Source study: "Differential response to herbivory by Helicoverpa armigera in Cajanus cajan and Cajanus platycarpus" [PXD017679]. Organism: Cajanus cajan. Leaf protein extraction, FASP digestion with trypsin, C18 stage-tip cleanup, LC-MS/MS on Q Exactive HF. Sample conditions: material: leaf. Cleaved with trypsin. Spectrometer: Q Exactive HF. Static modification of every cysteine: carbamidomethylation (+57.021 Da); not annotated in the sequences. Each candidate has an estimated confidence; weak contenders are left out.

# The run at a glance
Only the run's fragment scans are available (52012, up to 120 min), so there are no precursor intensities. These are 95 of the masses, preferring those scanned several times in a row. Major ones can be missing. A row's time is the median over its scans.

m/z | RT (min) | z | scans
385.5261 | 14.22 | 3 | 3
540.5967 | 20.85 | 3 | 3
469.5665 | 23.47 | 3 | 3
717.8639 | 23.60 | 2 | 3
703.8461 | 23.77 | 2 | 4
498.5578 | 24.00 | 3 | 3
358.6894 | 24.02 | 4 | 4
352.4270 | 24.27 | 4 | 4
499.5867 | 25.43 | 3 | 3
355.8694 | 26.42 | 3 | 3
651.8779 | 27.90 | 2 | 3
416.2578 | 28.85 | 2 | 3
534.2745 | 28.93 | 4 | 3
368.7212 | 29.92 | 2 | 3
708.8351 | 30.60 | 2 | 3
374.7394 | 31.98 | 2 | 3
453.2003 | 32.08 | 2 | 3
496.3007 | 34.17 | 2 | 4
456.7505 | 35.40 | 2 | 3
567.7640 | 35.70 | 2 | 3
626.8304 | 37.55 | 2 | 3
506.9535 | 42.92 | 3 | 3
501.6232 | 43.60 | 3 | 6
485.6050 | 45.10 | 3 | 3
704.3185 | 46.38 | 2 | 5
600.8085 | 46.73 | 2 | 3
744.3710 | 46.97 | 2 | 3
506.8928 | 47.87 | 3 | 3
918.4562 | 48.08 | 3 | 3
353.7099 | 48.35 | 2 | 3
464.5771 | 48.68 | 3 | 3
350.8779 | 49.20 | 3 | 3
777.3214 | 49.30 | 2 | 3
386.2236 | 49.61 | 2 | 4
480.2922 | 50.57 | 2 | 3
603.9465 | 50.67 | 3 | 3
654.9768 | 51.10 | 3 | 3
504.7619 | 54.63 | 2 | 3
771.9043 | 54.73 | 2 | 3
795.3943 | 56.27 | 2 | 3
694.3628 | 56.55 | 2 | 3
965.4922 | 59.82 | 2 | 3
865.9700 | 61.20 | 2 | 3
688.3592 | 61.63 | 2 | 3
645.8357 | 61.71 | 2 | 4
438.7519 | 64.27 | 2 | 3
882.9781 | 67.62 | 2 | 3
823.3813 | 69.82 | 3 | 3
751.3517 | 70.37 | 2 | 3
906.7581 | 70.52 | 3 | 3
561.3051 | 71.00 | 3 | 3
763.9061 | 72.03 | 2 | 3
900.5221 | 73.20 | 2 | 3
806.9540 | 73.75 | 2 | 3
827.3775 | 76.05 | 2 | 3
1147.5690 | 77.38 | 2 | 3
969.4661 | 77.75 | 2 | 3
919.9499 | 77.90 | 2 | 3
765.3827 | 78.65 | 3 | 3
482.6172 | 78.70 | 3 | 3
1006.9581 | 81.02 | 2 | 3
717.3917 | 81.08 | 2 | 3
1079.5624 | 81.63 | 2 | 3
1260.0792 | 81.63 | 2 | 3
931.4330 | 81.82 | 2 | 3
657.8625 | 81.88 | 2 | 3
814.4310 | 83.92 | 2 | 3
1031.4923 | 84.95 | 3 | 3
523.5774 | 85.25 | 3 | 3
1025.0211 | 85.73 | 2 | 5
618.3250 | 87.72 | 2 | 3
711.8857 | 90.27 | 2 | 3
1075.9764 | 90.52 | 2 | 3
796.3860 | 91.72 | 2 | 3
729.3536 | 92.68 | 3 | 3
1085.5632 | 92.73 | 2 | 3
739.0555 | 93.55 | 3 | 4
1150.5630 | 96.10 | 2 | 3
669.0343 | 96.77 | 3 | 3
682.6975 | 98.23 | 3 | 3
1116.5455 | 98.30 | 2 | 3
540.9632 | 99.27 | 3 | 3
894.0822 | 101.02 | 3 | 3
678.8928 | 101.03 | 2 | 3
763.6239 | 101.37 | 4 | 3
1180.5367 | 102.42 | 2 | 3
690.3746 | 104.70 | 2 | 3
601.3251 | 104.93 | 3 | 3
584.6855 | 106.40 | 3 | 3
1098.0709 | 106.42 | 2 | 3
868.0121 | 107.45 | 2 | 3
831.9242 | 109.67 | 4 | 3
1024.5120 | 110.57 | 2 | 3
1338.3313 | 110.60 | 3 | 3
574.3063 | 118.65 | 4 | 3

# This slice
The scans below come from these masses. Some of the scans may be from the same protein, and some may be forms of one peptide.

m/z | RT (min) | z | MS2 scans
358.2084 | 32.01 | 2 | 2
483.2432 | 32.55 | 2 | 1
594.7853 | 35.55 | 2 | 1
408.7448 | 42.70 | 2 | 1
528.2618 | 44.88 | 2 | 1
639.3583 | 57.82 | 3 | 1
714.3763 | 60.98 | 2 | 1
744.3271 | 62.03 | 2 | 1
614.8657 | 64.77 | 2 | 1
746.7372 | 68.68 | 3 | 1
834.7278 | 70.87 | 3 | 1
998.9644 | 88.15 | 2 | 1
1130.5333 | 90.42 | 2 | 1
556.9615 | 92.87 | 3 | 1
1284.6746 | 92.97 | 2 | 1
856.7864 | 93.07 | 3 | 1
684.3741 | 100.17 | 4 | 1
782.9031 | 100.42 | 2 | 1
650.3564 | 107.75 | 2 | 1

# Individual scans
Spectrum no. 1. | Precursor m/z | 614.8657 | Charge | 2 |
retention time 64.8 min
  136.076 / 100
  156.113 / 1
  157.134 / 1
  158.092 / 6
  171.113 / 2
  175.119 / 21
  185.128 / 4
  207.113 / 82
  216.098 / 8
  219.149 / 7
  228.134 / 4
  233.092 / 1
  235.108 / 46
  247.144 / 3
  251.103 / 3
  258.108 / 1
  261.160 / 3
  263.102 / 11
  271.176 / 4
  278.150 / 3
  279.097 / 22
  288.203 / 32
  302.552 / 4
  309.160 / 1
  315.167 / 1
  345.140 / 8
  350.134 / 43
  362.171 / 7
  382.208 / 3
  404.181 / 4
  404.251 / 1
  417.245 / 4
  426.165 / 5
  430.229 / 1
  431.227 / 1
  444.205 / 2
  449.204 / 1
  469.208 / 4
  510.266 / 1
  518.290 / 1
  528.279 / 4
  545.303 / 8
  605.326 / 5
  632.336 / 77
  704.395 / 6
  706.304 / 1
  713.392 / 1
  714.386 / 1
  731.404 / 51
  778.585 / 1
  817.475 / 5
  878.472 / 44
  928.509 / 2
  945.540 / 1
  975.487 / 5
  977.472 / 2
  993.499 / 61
Proposed peptide: LAVQLVSGGSGIK
Assignment confidence: moderate
Lower-ranked matches: n/a
From: D-3-phosphoglycerate dehydrogenase (KK1_000049, A0A151SGE6), if the peptide is right
Interpreted peaks: y4 at 404.251, y6 at 518.290, y7 at 605.326, y8 at 704.395, y9 at 817.475, y10 at 945.540, b2 at 185.128, y10-NH3 at 928.509, a2 at 157.134
Looks chimeric with: AYDFVSQEIR (2+, m/z 614.30): y1 at 175.119, b2 at 235.108, y2 at 288.203, b3 at 350.134, y3 at 417.245, y4 at 545.303, y5 at 632.336, y6 at 731.404, y7 at 878.472, y8 at 993.499

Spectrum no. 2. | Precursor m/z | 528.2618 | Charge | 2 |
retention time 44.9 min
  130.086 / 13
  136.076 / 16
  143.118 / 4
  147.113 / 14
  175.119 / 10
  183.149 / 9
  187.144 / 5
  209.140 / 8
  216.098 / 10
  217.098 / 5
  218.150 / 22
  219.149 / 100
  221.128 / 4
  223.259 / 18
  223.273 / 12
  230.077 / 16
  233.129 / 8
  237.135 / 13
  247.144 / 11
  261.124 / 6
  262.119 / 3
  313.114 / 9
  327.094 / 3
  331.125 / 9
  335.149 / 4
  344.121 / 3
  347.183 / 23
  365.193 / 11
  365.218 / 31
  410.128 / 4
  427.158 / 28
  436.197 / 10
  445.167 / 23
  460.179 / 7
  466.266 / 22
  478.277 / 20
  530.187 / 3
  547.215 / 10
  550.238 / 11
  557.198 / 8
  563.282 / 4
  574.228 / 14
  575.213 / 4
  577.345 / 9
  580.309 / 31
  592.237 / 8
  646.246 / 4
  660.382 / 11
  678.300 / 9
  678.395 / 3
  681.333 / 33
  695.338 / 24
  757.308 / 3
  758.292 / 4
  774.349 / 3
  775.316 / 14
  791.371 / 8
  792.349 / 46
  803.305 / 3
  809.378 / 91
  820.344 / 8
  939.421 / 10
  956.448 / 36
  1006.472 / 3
Proposed peptide: VFNDNTFAK
Assignment confidence: very high
Lower-ranked matches: n/a
From: D-3-phosphoglycerate dehydrogenase (KK1_000049, A0A151SGE6)
Interpreted peaks: y1 at 147.113, y2 at 218.150, y3 at 365.218, y4 at 466.266, y5 at 580.309, y6 at 695.338, y7 at 809.378, y8 at 956.448, b2 at 247.144, y1-NH3 at 130.086, y5-NH3 at 563.282, y7-H2O at 791.371, y7-NH3 at 792.349, y8-NH3 at 939.421, a2 at 219.149, int. NT at 216.098, int. ND at 230.077, int. FN at 262.119, int. DNT-H2O at 313.114, int. DNT at 331.125, int. NDN at 344.121, int. NDNT at 445.167

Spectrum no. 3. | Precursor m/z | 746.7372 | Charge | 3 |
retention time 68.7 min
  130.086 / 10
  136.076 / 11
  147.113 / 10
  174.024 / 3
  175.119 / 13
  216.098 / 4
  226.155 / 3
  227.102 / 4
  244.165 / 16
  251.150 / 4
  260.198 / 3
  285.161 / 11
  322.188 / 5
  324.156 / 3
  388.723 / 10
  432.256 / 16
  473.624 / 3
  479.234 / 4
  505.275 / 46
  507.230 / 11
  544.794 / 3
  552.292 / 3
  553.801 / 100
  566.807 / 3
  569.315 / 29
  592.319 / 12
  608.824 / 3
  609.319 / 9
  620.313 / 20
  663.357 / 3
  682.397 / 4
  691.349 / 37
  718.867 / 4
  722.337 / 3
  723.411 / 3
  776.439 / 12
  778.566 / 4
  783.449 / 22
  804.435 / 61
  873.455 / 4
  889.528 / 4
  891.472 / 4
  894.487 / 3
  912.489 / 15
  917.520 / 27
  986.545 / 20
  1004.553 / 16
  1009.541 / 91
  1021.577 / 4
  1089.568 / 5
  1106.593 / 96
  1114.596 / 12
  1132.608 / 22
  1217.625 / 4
Proposed peptide: GGGPTHLAILSQPPETIHGSLR
Assignment confidence: very high
Lower-ranked matches: n/a
From: phosphoenolpyruvate carboxylase (KK1_032556, A0A151RTK6)
Interpreted peaks: y1 at 175.119, y4 at 432.256, y5 at 569.315, y5^2+ at 285.161, y6 at 682.397, y7 at 783.449, y8 at 912.489, y9 at 1009.541, y9^2+ at 505.275, y10 at 1106.593, y10^2+ at 553.801, b6 at 507.230, b7 at 620.313, b8 at 691.349, b9 at 804.435, b10 at 917.520, b11 at 1004.553, b12 at 1132.608, b12^2+ at 566.807, y5-NH3 at 552.292, y10-NH3 at 1089.568, y10-H2O^2+ at 544.794, y11-NH3 at 1217.625, y11-H2O^2+ at 608.824, y11-NH3^2+ at 609.319, b11-H2O at 986.545, b12-H2O at 1114.596, a6 at 479.234, a7 at 592.319, a8 at 663.357, a9 at 776.439, a10 at 889.528, int. SQ at 216.098, int. PE at 227.102, int. HL at 251.150, int. HLA at 322.188, int. PPE at 324.156

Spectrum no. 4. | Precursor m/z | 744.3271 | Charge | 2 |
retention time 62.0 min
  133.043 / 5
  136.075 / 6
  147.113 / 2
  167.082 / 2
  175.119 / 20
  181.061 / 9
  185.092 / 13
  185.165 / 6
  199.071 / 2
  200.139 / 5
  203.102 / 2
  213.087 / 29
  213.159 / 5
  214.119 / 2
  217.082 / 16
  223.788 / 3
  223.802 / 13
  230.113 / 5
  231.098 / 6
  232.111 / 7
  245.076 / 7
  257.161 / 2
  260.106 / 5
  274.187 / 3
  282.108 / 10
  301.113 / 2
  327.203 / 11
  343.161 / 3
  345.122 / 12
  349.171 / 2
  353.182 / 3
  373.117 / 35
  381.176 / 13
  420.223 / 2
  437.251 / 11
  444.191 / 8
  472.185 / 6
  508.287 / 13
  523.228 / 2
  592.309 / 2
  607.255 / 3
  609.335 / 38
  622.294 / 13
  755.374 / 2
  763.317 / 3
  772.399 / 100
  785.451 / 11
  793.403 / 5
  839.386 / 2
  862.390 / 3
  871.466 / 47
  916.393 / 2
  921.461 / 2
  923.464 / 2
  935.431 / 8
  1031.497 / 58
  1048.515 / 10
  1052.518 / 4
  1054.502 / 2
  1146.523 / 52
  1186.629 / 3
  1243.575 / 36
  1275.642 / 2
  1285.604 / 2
Proposed peptide: DEPDCVYTAYVR
Assignment confidence: very high
Lower-ranked matches: n/a
From: PLAT domain-containing protein (KK1_040582, A0A151R6R4)
Interpreted peaks: y1 at 175.119, y2 at 274.187, y3 at 437.251, y4 at 508.287, y5 at 609.335, y6 at 772.399, y7 at 871.466, y8 at 1031.497, y9 at 1146.523, y10 at 1243.575, y10^2+ at 622.294, b2 at 245.076, y2-NH3 at 257.161, y3-NH3 at 420.223, y5-NH3 at 592.309, y6-NH3 at 755.374, a2 at 217.082, int. PD-CO at 185.092, int. PD at 213.087, int. CV-CO at 232.111, int. CV at 260.106, int. PDC at 373.117, int. PDCV at 472.185, Imm-C(cam) at 133.043, Imm-Y at 136.075

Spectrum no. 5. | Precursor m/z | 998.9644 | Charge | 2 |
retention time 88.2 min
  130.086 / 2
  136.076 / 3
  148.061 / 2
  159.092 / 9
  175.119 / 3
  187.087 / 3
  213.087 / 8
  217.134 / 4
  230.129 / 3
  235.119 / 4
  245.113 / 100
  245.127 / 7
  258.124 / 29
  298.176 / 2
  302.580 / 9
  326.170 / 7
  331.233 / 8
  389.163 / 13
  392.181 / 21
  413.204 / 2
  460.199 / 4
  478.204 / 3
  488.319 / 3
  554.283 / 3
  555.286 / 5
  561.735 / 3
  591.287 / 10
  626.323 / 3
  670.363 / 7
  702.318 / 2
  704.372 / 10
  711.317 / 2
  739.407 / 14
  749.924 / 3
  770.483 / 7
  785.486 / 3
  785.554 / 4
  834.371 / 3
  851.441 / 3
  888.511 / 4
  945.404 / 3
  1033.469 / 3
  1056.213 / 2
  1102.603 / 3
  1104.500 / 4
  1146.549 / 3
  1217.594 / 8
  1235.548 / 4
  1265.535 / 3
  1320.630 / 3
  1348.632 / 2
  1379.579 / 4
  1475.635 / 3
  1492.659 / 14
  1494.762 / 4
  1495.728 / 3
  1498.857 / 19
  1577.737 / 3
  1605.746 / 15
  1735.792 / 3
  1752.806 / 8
Proposed peptide: unknown

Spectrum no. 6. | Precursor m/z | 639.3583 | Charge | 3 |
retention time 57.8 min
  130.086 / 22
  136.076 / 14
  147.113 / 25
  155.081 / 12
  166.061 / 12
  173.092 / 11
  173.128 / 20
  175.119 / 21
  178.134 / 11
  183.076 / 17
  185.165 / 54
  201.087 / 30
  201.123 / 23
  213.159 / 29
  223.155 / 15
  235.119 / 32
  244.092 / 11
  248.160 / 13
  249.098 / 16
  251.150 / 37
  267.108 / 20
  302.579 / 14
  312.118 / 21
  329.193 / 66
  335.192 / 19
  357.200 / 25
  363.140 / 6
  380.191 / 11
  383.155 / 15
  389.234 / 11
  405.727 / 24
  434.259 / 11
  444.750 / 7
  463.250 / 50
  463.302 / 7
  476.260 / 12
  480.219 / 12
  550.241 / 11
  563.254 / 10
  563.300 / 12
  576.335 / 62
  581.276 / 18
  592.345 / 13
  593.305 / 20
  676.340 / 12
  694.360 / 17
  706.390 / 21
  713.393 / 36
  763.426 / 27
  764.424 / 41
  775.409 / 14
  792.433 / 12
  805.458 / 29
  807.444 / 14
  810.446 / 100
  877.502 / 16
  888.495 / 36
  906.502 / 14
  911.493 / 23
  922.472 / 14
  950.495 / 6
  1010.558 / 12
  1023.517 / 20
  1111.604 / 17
Proposed peptide: LVLHENVTVTPHLGASTK
Assignment confidence: very high
Lower-ranked matches: n/a
From: D-3-phosphoglycerate dehydrogenase (KK1_000049, A0A151SGE6)
Interpreted peaks: y1 at 147.113, y2 at 248.160, y3 at 335.192, y5 at 463.250, y6 at 576.335, y7 at 713.393, y7^2+ at 357.200, y8 at 810.446, y8^2+ at 405.727, y9 at 911.493, y10 at 1010.558, y11 at 1111.604, b2 at 213.159, b4 at 463.302, b5 at 592.345, b6 at 706.390, b7 at 805.458, b8 at 906.502, y1-NH3 at 130.086, y8-H2O at 792.433, b8-H2O at 888.495, b8-H2O^2+ at 444.750, a2 at 185.165, int. VT-CO at 173.128, int. VT at 201.123, int. LH-CO at 223.155, int. PH at 235.119, int. EN at 244.092, int. HE-H2O at 249.098, int. LH at 251.150, int. HE at 267.108, int. LHE at 380.191, int. PHLGA at 476.260, int. HENV at 480.219
Looks chimeric with: GVVTDIIHDPGR (2+, m/z 639.84): y1 at 175.119, y3 at 329.193, y5 at 581.276, y6 at 694.360, y7 at 807.444, y8 at 922.472, b9 at 950.495, y9 at 1023.517

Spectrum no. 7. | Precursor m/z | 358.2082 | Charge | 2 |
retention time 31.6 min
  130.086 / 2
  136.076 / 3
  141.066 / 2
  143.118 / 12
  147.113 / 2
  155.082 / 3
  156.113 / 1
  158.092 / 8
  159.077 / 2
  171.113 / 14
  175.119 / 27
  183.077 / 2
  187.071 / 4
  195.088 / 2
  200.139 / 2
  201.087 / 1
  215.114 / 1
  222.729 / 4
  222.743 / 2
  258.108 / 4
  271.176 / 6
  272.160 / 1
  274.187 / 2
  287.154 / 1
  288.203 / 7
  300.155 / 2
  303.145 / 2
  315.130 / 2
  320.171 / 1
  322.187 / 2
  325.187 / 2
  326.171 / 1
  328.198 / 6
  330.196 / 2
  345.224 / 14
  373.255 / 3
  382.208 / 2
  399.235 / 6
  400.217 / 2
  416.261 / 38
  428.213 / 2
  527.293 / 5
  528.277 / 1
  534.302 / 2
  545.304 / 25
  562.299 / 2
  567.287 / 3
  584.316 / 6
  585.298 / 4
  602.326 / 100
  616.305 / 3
Proposed peptide: LGEAGLR
Assignment confidence: very high
Lower-ranked matches: n/a
From: D-3-phosphoglycerate dehydrogenase (KK1_000049, A0A151SGE6)
Interpreted peaks: y1 at 175.119, y2 at 288.203, y3 at 345.224, y4 at 416.261, y5 at 545.304, y6 at 602.326, b2 at 171.113, b3 at 300.155, b5 at 428.213, y1-NH3 at 158.092, y2-NH3 at 271.176, y3-NH3 at 328.198, y4-NH3 at 399.235, y5-H2O at 527.293, y5-NH3 at 528.277, y6-H2O at 584.316, y6-NH3 at 585.298, a2 at 143.118, a3 at 272.160, a5 at 400.217, int. GE-CO at 159.077, int. EA-H2O at 183.077, int. GE at 187.071, int. EA at 201.087, int. GEA at 258.108, int. GEAG at 315.130

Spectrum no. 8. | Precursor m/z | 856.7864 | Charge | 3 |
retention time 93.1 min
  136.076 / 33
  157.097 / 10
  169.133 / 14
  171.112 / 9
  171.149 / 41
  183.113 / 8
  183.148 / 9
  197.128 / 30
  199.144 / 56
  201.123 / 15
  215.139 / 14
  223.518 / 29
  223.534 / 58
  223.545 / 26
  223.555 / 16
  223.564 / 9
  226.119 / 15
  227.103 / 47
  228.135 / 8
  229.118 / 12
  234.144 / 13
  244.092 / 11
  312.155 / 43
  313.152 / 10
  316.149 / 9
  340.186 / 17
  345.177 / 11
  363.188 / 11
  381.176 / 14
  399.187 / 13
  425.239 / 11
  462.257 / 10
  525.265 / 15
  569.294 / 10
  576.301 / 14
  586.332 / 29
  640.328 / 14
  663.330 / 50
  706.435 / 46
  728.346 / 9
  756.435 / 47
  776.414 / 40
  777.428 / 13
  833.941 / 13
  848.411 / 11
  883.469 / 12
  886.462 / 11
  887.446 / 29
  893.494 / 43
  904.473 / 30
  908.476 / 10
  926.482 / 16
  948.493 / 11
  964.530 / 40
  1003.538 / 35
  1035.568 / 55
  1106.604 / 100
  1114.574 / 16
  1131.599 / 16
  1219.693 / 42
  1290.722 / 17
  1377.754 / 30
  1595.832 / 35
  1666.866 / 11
Proposed peptide: VVVDSSPELPVDSIQVQISNVESK
Assignment confidence: high
Lower-ranked matches: n/a
From: D-3-phosphoglycerate dehydrogenase (KK1_000049, A0A151SGE6)
Interpreted peaks: y2 at 234.144, y3 at 363.188, y4 at 462.257, y5 at 576.301, y6 at 663.330, y7 at 776.414, y8 at 904.473, y9 at 1003.538, y10 at 1131.599, b2 at 199.144, b9 at 926.482, y3-H2O at 345.177, y8-H2O at 886.462, y8-NH3 at 887.446, y10-NH3 at 1114.574, b6-H2O at 569.294, b9-H2O at 908.476, a2 at 171.149, int. PVD at 312.155, int. DSI at 316.149, int. PEL at 340.186, int. PVDS at 399.187, int. LPVD at 425.239, int. PVDSIQ at 640.328

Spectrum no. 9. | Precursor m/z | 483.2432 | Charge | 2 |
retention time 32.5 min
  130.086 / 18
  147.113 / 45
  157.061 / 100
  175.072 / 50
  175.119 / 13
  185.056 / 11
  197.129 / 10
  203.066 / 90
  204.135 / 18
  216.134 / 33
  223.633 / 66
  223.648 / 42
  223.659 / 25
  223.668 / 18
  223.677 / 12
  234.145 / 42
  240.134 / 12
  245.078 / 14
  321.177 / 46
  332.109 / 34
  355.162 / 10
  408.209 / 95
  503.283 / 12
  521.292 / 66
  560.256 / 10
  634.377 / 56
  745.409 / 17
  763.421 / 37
Proposed peptide: SDELLSSSK
Assignment confidence: very high
Lower-ranked matches: n/a
From: phosphoenolpyruvate carboxylase (KK1_032556, A0A151RTK6)
Interpreted peaks: y1 at 147.113, y2 at 234.145, y3 at 321.177, y4 at 408.209, y5 at 521.292, y6 at 634.377, y7 at 763.421, b2 at 203.066, b3 at 332.109, y1-NH3 at 130.086, y2-H2O at 216.134, y5-H2O at 503.283, y7-H2O at 745.409, b2-H2O at 185.056, a2 at 175.072, int. DE at 245.078

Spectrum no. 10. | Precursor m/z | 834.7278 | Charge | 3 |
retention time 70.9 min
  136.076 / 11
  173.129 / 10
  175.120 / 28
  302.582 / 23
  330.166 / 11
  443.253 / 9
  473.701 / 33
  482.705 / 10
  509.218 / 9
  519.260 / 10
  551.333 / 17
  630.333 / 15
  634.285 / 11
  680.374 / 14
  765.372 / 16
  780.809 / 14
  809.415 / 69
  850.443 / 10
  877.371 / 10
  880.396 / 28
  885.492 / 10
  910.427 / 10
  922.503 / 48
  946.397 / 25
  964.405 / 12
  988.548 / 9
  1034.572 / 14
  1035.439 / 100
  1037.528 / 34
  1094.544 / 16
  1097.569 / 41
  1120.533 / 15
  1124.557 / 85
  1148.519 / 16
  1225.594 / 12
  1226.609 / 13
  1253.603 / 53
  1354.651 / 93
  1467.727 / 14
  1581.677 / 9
Proposed peptide: KGDFADENSAITESDIEETFKR
Assignment confidence: very high
Lower-ranked matches: n/a
From: phosphoenolpyruvate carboxylase (KK1_032556, A0A151RTK6)
Interpreted peaks: y1 at 175.120, y4 at 551.333, y5 at 680.374, y6 at 809.415, y7 at 922.503, y8 at 1037.528, y9 at 1124.557, y10 at 1253.603, y11 at 1354.651, y12 at 1467.727, b5 at 519.260, b6 at 634.285, b8 at 877.371, b9 at 964.405, b9^2+ at 482.705, b10 at 1035.439, b11 at 1148.519, b9-H2O at 946.397, b9-H2O^2+ at 473.701, b10-H2O^2+ at 509.218, a11 at 1120.533

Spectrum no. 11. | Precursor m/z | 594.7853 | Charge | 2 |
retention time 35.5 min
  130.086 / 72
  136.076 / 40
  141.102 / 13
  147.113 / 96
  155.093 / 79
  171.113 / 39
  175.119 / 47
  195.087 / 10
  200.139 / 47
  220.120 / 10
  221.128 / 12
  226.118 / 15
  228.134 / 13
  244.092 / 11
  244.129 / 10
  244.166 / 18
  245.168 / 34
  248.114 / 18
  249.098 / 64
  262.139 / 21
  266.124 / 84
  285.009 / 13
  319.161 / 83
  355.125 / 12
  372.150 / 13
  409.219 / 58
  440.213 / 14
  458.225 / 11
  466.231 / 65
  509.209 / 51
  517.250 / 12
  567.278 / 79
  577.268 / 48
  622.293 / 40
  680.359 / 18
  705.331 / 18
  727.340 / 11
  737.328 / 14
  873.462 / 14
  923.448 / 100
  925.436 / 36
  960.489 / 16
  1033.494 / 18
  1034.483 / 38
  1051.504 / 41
Proposed peptide: HQNEITFGDK
Assignment confidence: very high
Lower-ranked matches: n/a
From: Delta-1-pyrroline-5-carboxylate synthase (KK1_038245, A0A151RCP4)
Interpreted peaks: y1 at 147.113, y2 at 262.139, y3 at 319.161, y4 at 466.231, y5 at 567.278, y6 at 680.359, y8 at 923.448, y9 at 1051.504, b2 at 266.124, b4 at 509.209, b5 at 622.293, y1-NH3 at 130.086, y2-H2O at 244.129, y9-H2O at 1033.494, y9-NH3 at 1034.483, y9-H2O^2+ at 517.250, b2-H2O at 248.114, b2-NH3 at 249.098, b6-H2O at 705.331, int. NE at 244.092, int. QNE at 372.150, int. NEIT at 458.225

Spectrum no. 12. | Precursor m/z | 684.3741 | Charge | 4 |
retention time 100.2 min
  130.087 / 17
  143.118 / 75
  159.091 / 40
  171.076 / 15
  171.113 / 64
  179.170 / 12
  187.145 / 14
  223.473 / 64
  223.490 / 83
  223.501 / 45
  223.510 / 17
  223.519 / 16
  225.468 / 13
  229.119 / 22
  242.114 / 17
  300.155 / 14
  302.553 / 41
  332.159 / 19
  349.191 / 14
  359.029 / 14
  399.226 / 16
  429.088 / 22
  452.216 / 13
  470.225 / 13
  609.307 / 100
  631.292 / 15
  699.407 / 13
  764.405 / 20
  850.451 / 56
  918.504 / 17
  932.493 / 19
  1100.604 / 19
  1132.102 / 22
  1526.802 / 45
Proposed peptide: VASTIDAVLLSHPDTLHLGALPYAMK at M+1
Assignment confidence: high
Lower-ranked matches: n/a
From: Cleavage and polyadenylation specificity factor subunit 2 (KK1_011623, A0A151TEB2)
Interpreted peaks: y3 at 349.191, y5 at 609.307, y8 at 850.451, y14 at 1526.802, y17^2+ at 932.493, b2 at 171.113, y1-NH3 at 130.087, a2 at 143.118, int. ID at 229.119, int. IDA at 300.155, int. PYA at 332.159, int. IDAV at 399.226

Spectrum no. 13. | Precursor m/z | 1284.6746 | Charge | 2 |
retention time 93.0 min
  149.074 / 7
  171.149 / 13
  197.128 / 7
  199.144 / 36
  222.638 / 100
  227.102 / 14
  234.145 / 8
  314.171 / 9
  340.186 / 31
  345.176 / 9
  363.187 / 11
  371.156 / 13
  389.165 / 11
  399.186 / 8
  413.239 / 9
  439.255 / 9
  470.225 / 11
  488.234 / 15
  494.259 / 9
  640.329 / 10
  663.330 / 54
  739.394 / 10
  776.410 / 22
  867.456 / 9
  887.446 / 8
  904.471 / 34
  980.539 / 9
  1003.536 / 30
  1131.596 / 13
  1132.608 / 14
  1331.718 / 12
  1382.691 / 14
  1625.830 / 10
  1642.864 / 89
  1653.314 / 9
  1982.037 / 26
The same neutral mass as scan 8, in a different charge state and at about the same time. Recurring here: scan 8's b2, y2, y3, y6, y7, y8, y9 and y10.
Proposed peptide: VVVDSSPELPVDSIQVQISNVESK
Assignment confidence: very high
Lower-ranked matches: n/a
From: D-3-phosphoglycerate dehydrogenase (KK1_000049, A0A151SGE6)
Interpreted peaks: y2 at 234.145, y3 at 363.187, y6 at 663.330, y7 at 776.410, y8 at 904.471, y9 at 1003.536, y10 at 1131.596, y12 at 1331.718, y15 at 1642.864, y18 at 1982.037, b2 at 199.144, b4 at 413.239, y3-H2O at 345.176, y8-NH3 at 887.446, y15-NH3 at 1625.830, a2 at 171.149, int. PV at 197.128, int. PE at 227.102, int. VVD at 314.171, int. PEL at 340.186, int. VDSS at 389.165, int. PVDS at 399.186, int. ELPV at 439.255, int. PVDSIQ at 640.329, y10 iso1 at 1132.608

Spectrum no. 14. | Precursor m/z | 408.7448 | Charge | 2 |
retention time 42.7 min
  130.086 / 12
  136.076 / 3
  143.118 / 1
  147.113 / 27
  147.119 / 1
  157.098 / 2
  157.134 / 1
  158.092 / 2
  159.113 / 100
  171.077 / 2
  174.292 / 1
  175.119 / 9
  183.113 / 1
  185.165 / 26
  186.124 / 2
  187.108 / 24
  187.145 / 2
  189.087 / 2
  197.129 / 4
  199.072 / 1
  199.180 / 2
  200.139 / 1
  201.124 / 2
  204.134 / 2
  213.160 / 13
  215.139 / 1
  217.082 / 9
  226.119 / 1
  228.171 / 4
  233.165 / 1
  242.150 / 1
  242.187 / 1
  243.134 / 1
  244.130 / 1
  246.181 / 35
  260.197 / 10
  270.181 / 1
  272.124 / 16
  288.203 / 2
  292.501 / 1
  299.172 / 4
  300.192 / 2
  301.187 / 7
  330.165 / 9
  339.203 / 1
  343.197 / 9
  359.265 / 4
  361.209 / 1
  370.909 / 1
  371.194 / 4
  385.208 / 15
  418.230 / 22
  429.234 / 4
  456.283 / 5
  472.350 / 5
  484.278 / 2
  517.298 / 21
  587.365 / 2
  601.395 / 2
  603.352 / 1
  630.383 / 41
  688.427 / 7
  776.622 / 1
Proposed peptide: SVLVGDVK
Assignment confidence: very high
Lower-ranked matches: n/a
From: Cleavage and polyadenylation specificity factor subunit 2 (KK1_011623, A0A151TEB2)
Interpreted peaks: y1 at 147.113, y2 at 246.181, y3 at 361.209, y4 at 418.230, y5 at 517.298, y6 at 630.383, b2 at 187.108, b3 at 300.192, b5 at 456.283, y1-NH3 at 130.086, y2-H2O at 228.171, y3-H2O at 343.197, a2 at 159.113, int. VG at 157.098, int. VL-CO at 185.165, int. VL at 213.160, int. LVG at 270.181, int. VGD at 272.124, int. VGDV at 371.194, int. LVGD at 385.208

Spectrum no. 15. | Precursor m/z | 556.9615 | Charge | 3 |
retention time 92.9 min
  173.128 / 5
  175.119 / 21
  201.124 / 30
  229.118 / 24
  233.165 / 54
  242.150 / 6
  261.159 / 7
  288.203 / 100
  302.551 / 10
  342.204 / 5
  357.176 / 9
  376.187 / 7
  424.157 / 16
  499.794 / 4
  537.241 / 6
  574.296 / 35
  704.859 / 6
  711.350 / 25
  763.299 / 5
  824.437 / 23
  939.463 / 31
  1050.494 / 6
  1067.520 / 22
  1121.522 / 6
Proposed peptide: FLDILQDLHGNDIR
Assignment confidence: very high
Lower-ranked matches: n/a
From: phosphoenolpyruvate carboxylase (KK1_032556, A0A151RTK6)
Interpreted peaks: y1 at 175.119, y2 at 288.203, y5 at 574.296, y6 at 711.350, y7 at 824.437, y8 at 939.463, y9 at 1067.520, y12^2+ at 704.859, b2 at 261.159, b3 at 376.187, y9-NH3 at 1050.494, a2 at 233.165, int. LD-CO at 201.124, int. LD at 229.118, int. LQ at 242.150, int. LDI at 342.204, int. LQD at 357.176, int. HGND at 424.157

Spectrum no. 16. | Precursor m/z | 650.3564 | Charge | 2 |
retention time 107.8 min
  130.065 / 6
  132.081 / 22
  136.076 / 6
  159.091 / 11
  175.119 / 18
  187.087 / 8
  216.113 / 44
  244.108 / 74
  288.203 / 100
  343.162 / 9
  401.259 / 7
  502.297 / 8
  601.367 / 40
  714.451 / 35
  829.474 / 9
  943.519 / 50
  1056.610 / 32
Proposed peptide: GWLNDIVVDLR
Assignment confidence: very high
Lower-ranked matches: n/a
From: Delta-1-pyrroline-5-carboxylate synthase (KK1_038245, A0A151RCP4)
Interpreted peaks: y1 at 175.119, y2 at 288.203, y4 at 502.297, y5 at 601.367, y6 at 714.451, y7 at 829.474, y8 at 943.519, y9 at 1056.610, b2 at 244.108, a2 at 216.113, int. LND at 343.162, Imm-W at 159.091

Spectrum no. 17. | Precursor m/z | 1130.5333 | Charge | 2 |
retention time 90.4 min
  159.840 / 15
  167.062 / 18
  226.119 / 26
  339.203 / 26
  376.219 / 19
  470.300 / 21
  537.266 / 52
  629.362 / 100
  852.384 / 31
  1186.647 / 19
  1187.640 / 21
Proposed peptide: DKLINDYNTMSIWEFNEK
Assignment confidence: low
Lower-ranked matches: n/a
From: Photosynthetic NDH subunit of subcomplex B 5, chloroplastic (KK1_040597, A0A151R6L6), if the peptide is right
Interpreted peaks: y4 at 537.266, y6 at 852.384, b4 at 470.300, b2-H2O at 226.119, b3-H2O at 339.203

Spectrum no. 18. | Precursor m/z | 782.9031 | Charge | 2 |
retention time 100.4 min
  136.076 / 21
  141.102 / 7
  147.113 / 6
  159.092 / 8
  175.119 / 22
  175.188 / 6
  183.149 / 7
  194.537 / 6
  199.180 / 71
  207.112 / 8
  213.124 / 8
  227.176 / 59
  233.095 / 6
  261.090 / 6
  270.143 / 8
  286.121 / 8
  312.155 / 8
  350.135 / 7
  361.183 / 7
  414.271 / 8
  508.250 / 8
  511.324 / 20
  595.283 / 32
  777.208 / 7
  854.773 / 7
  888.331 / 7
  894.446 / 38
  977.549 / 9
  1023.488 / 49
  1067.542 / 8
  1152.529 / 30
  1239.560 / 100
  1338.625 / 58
Proposed peptide: LLVSEELWSFGER
Assignment confidence: very high
Lower-ranked matches: n/a
From: phosphoenolpyruvate carboxylase (KK1_032556, A0A151RTK6)
Interpreted peaks: y1 at 175.119, y3 at 361.183, y4 at 508.250, y5 at 595.283, y7 at 894.446, y8 at 1023.488, y9 at 1152.529, y10 at 1239.560, y11 at 1338.625, b2 at 227.176, a2 at 199.180, Imm-W at 159.092

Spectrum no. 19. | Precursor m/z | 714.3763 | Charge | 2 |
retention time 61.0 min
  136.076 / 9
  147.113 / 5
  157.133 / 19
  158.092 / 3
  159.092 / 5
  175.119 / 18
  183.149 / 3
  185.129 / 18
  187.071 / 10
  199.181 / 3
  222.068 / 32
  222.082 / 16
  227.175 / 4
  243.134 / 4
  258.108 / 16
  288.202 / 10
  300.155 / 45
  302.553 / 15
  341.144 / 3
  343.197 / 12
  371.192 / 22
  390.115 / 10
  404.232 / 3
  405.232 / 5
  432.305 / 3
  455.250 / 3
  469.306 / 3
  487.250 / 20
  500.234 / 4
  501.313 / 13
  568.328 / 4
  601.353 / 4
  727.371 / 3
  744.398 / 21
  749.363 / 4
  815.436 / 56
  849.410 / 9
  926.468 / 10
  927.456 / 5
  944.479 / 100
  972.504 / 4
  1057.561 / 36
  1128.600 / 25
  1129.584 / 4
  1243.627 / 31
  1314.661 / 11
Proposed peptide: IADALEANENVIR
Assignment confidence: very high
Lower-ranked matches: n/a
From: Delta-1-pyrroline-5-carboxylate synthase (KK1_038245, A0A151RCP4)
Interpreted peaks: y1 at 175.119, y2 at 288.202, y4 at 501.313, y6 at 744.398, y7 at 815.436, y8 at 944.479, y9 at 1057.561, y10 at 1128.600, y11 at 1243.627, y12 at 1314.661, b2 at 185.129, b3 at 300.155, b4 at 371.192, y1-NH3 at 158.092, y6-NH3 at 727.371, y8-H2O at 926.468, a2 at 157.133, a4 at 343.197, int. AD at 187.071, int. LE at 243.134, int. ADA at 258.108

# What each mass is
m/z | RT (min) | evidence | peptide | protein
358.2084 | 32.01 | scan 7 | LGEAGLR | D-3-phosphoglycerate dehydrogenase (A0A151SGE6)
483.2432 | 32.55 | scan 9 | SDELLSSSK | phosphoenolpyruvate carboxylase (A0A151RTK6)
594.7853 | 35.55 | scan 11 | HQNEITFGDK | Delta-1-pyrroline-5-carboxylate synthase (A0A151RCP4)
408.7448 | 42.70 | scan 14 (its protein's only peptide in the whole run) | SVLVGDVK | Cleavage and polyadenylation specificity factor subunit 2 (A0A151TEB2) (rests on one peptide)
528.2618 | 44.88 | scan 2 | VFNDNTFAK | D-3-phosphoglycerate dehydrogenase (A0A151SGE6)
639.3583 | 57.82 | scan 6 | LVLHENVTVTPHLGASTK | D-3-phosphoglycerate dehydrogenase (A0A151SGE6)
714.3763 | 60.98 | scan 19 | IADALEANENVIR | Delta-1-pyrroline-5-carboxylate synthase (A0A151RCP4)
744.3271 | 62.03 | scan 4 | DEPDCVYTAYVR | PLAT domain-containing protein (A0A151R6R4)
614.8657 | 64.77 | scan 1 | LAVQLVSGGSGIK (uncertain) | D-3-phosphoglycerate dehydrogenase (A0A151SGE6), if the peptide is right
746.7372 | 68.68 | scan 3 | GGGPTHLAILSQPPETIHGSLR | phosphoenolpyruvate carboxylase (A0A151RTK6)
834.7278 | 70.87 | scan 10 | KGDFADENSAITESDIEETFKR | phosphoenolpyruvate carboxylase (A0A151RTK6)
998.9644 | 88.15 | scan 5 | unlabelled | -
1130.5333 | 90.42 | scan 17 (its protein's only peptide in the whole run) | DKLINDYNTMSIWEFNEK (uncertain) | Photosynthetic NDH subunit of subcomplex B 5, chloroplastic (A0A151R6L6), if the peptide is right (rests on one peptide)
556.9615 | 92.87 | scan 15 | FLDILQDLHGNDIR | phosphoenolpyruvate carboxylase (A0A151RTK6)
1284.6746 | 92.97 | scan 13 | VVVDSSPELPVDSIQVQISNVESK | D-3-phosphoglycerate dehydrogenase (A0A151SGE6)
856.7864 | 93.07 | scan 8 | VVVDSSPELPVDSIQVQISNVESK | D-3-phosphoglycerate dehydrogenase (A0A151SGE6)
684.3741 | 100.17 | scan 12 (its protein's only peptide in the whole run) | VASTIDAVLLSHPDTLHLGALPYAMK at M+1 | Cleavage and polyadenylation specificity factor subunit 2 (A0A151TEB2) (rests on one peptide)
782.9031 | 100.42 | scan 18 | LLVSEELWSFGER | phosphoenolpyruvate carboxylase (A0A151RTK6)
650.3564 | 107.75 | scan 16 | GWLNDIVVDLR | Delta-1-pyrroline-5-carboxylate synthase (A0A151RCP4)

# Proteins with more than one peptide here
- Scans 2, 6, 7, 8 and 13: 4 peptides of D-3-phosphoglycerate dehydrogenase (KK1_000049, A0A151SGE6). These scans cover residues 81-87, 282-290, 339-356 and 479-502 of its 614 residues. Scan 1 may belong here too.
- Scans 3, 9, 10, 15 and 18: 5 peptides of phosphoenolpyruvate carboxylase (KK1_032556, A0A151RTK6). These scans cover residues 41-54, 124-145, 339-347, 643-664 and 842-854 of its 966 residues.
- Scans 11, 16 and 19: 3 peptides of Delta-1-pyrroline-5-carboxylate synthase (KK1_038245, A0A151RCP4). These scans cover residues 222-231, 324-336 and 553-563 of its 720 residues.
- Scans 12 and 14: 2 peptides of Cleavage and polyadenylation specificity factor subunit 2 (KK1_011623, A0A151TEB2). These scans cover residues 51-76 and 660-667 of its 714 residues.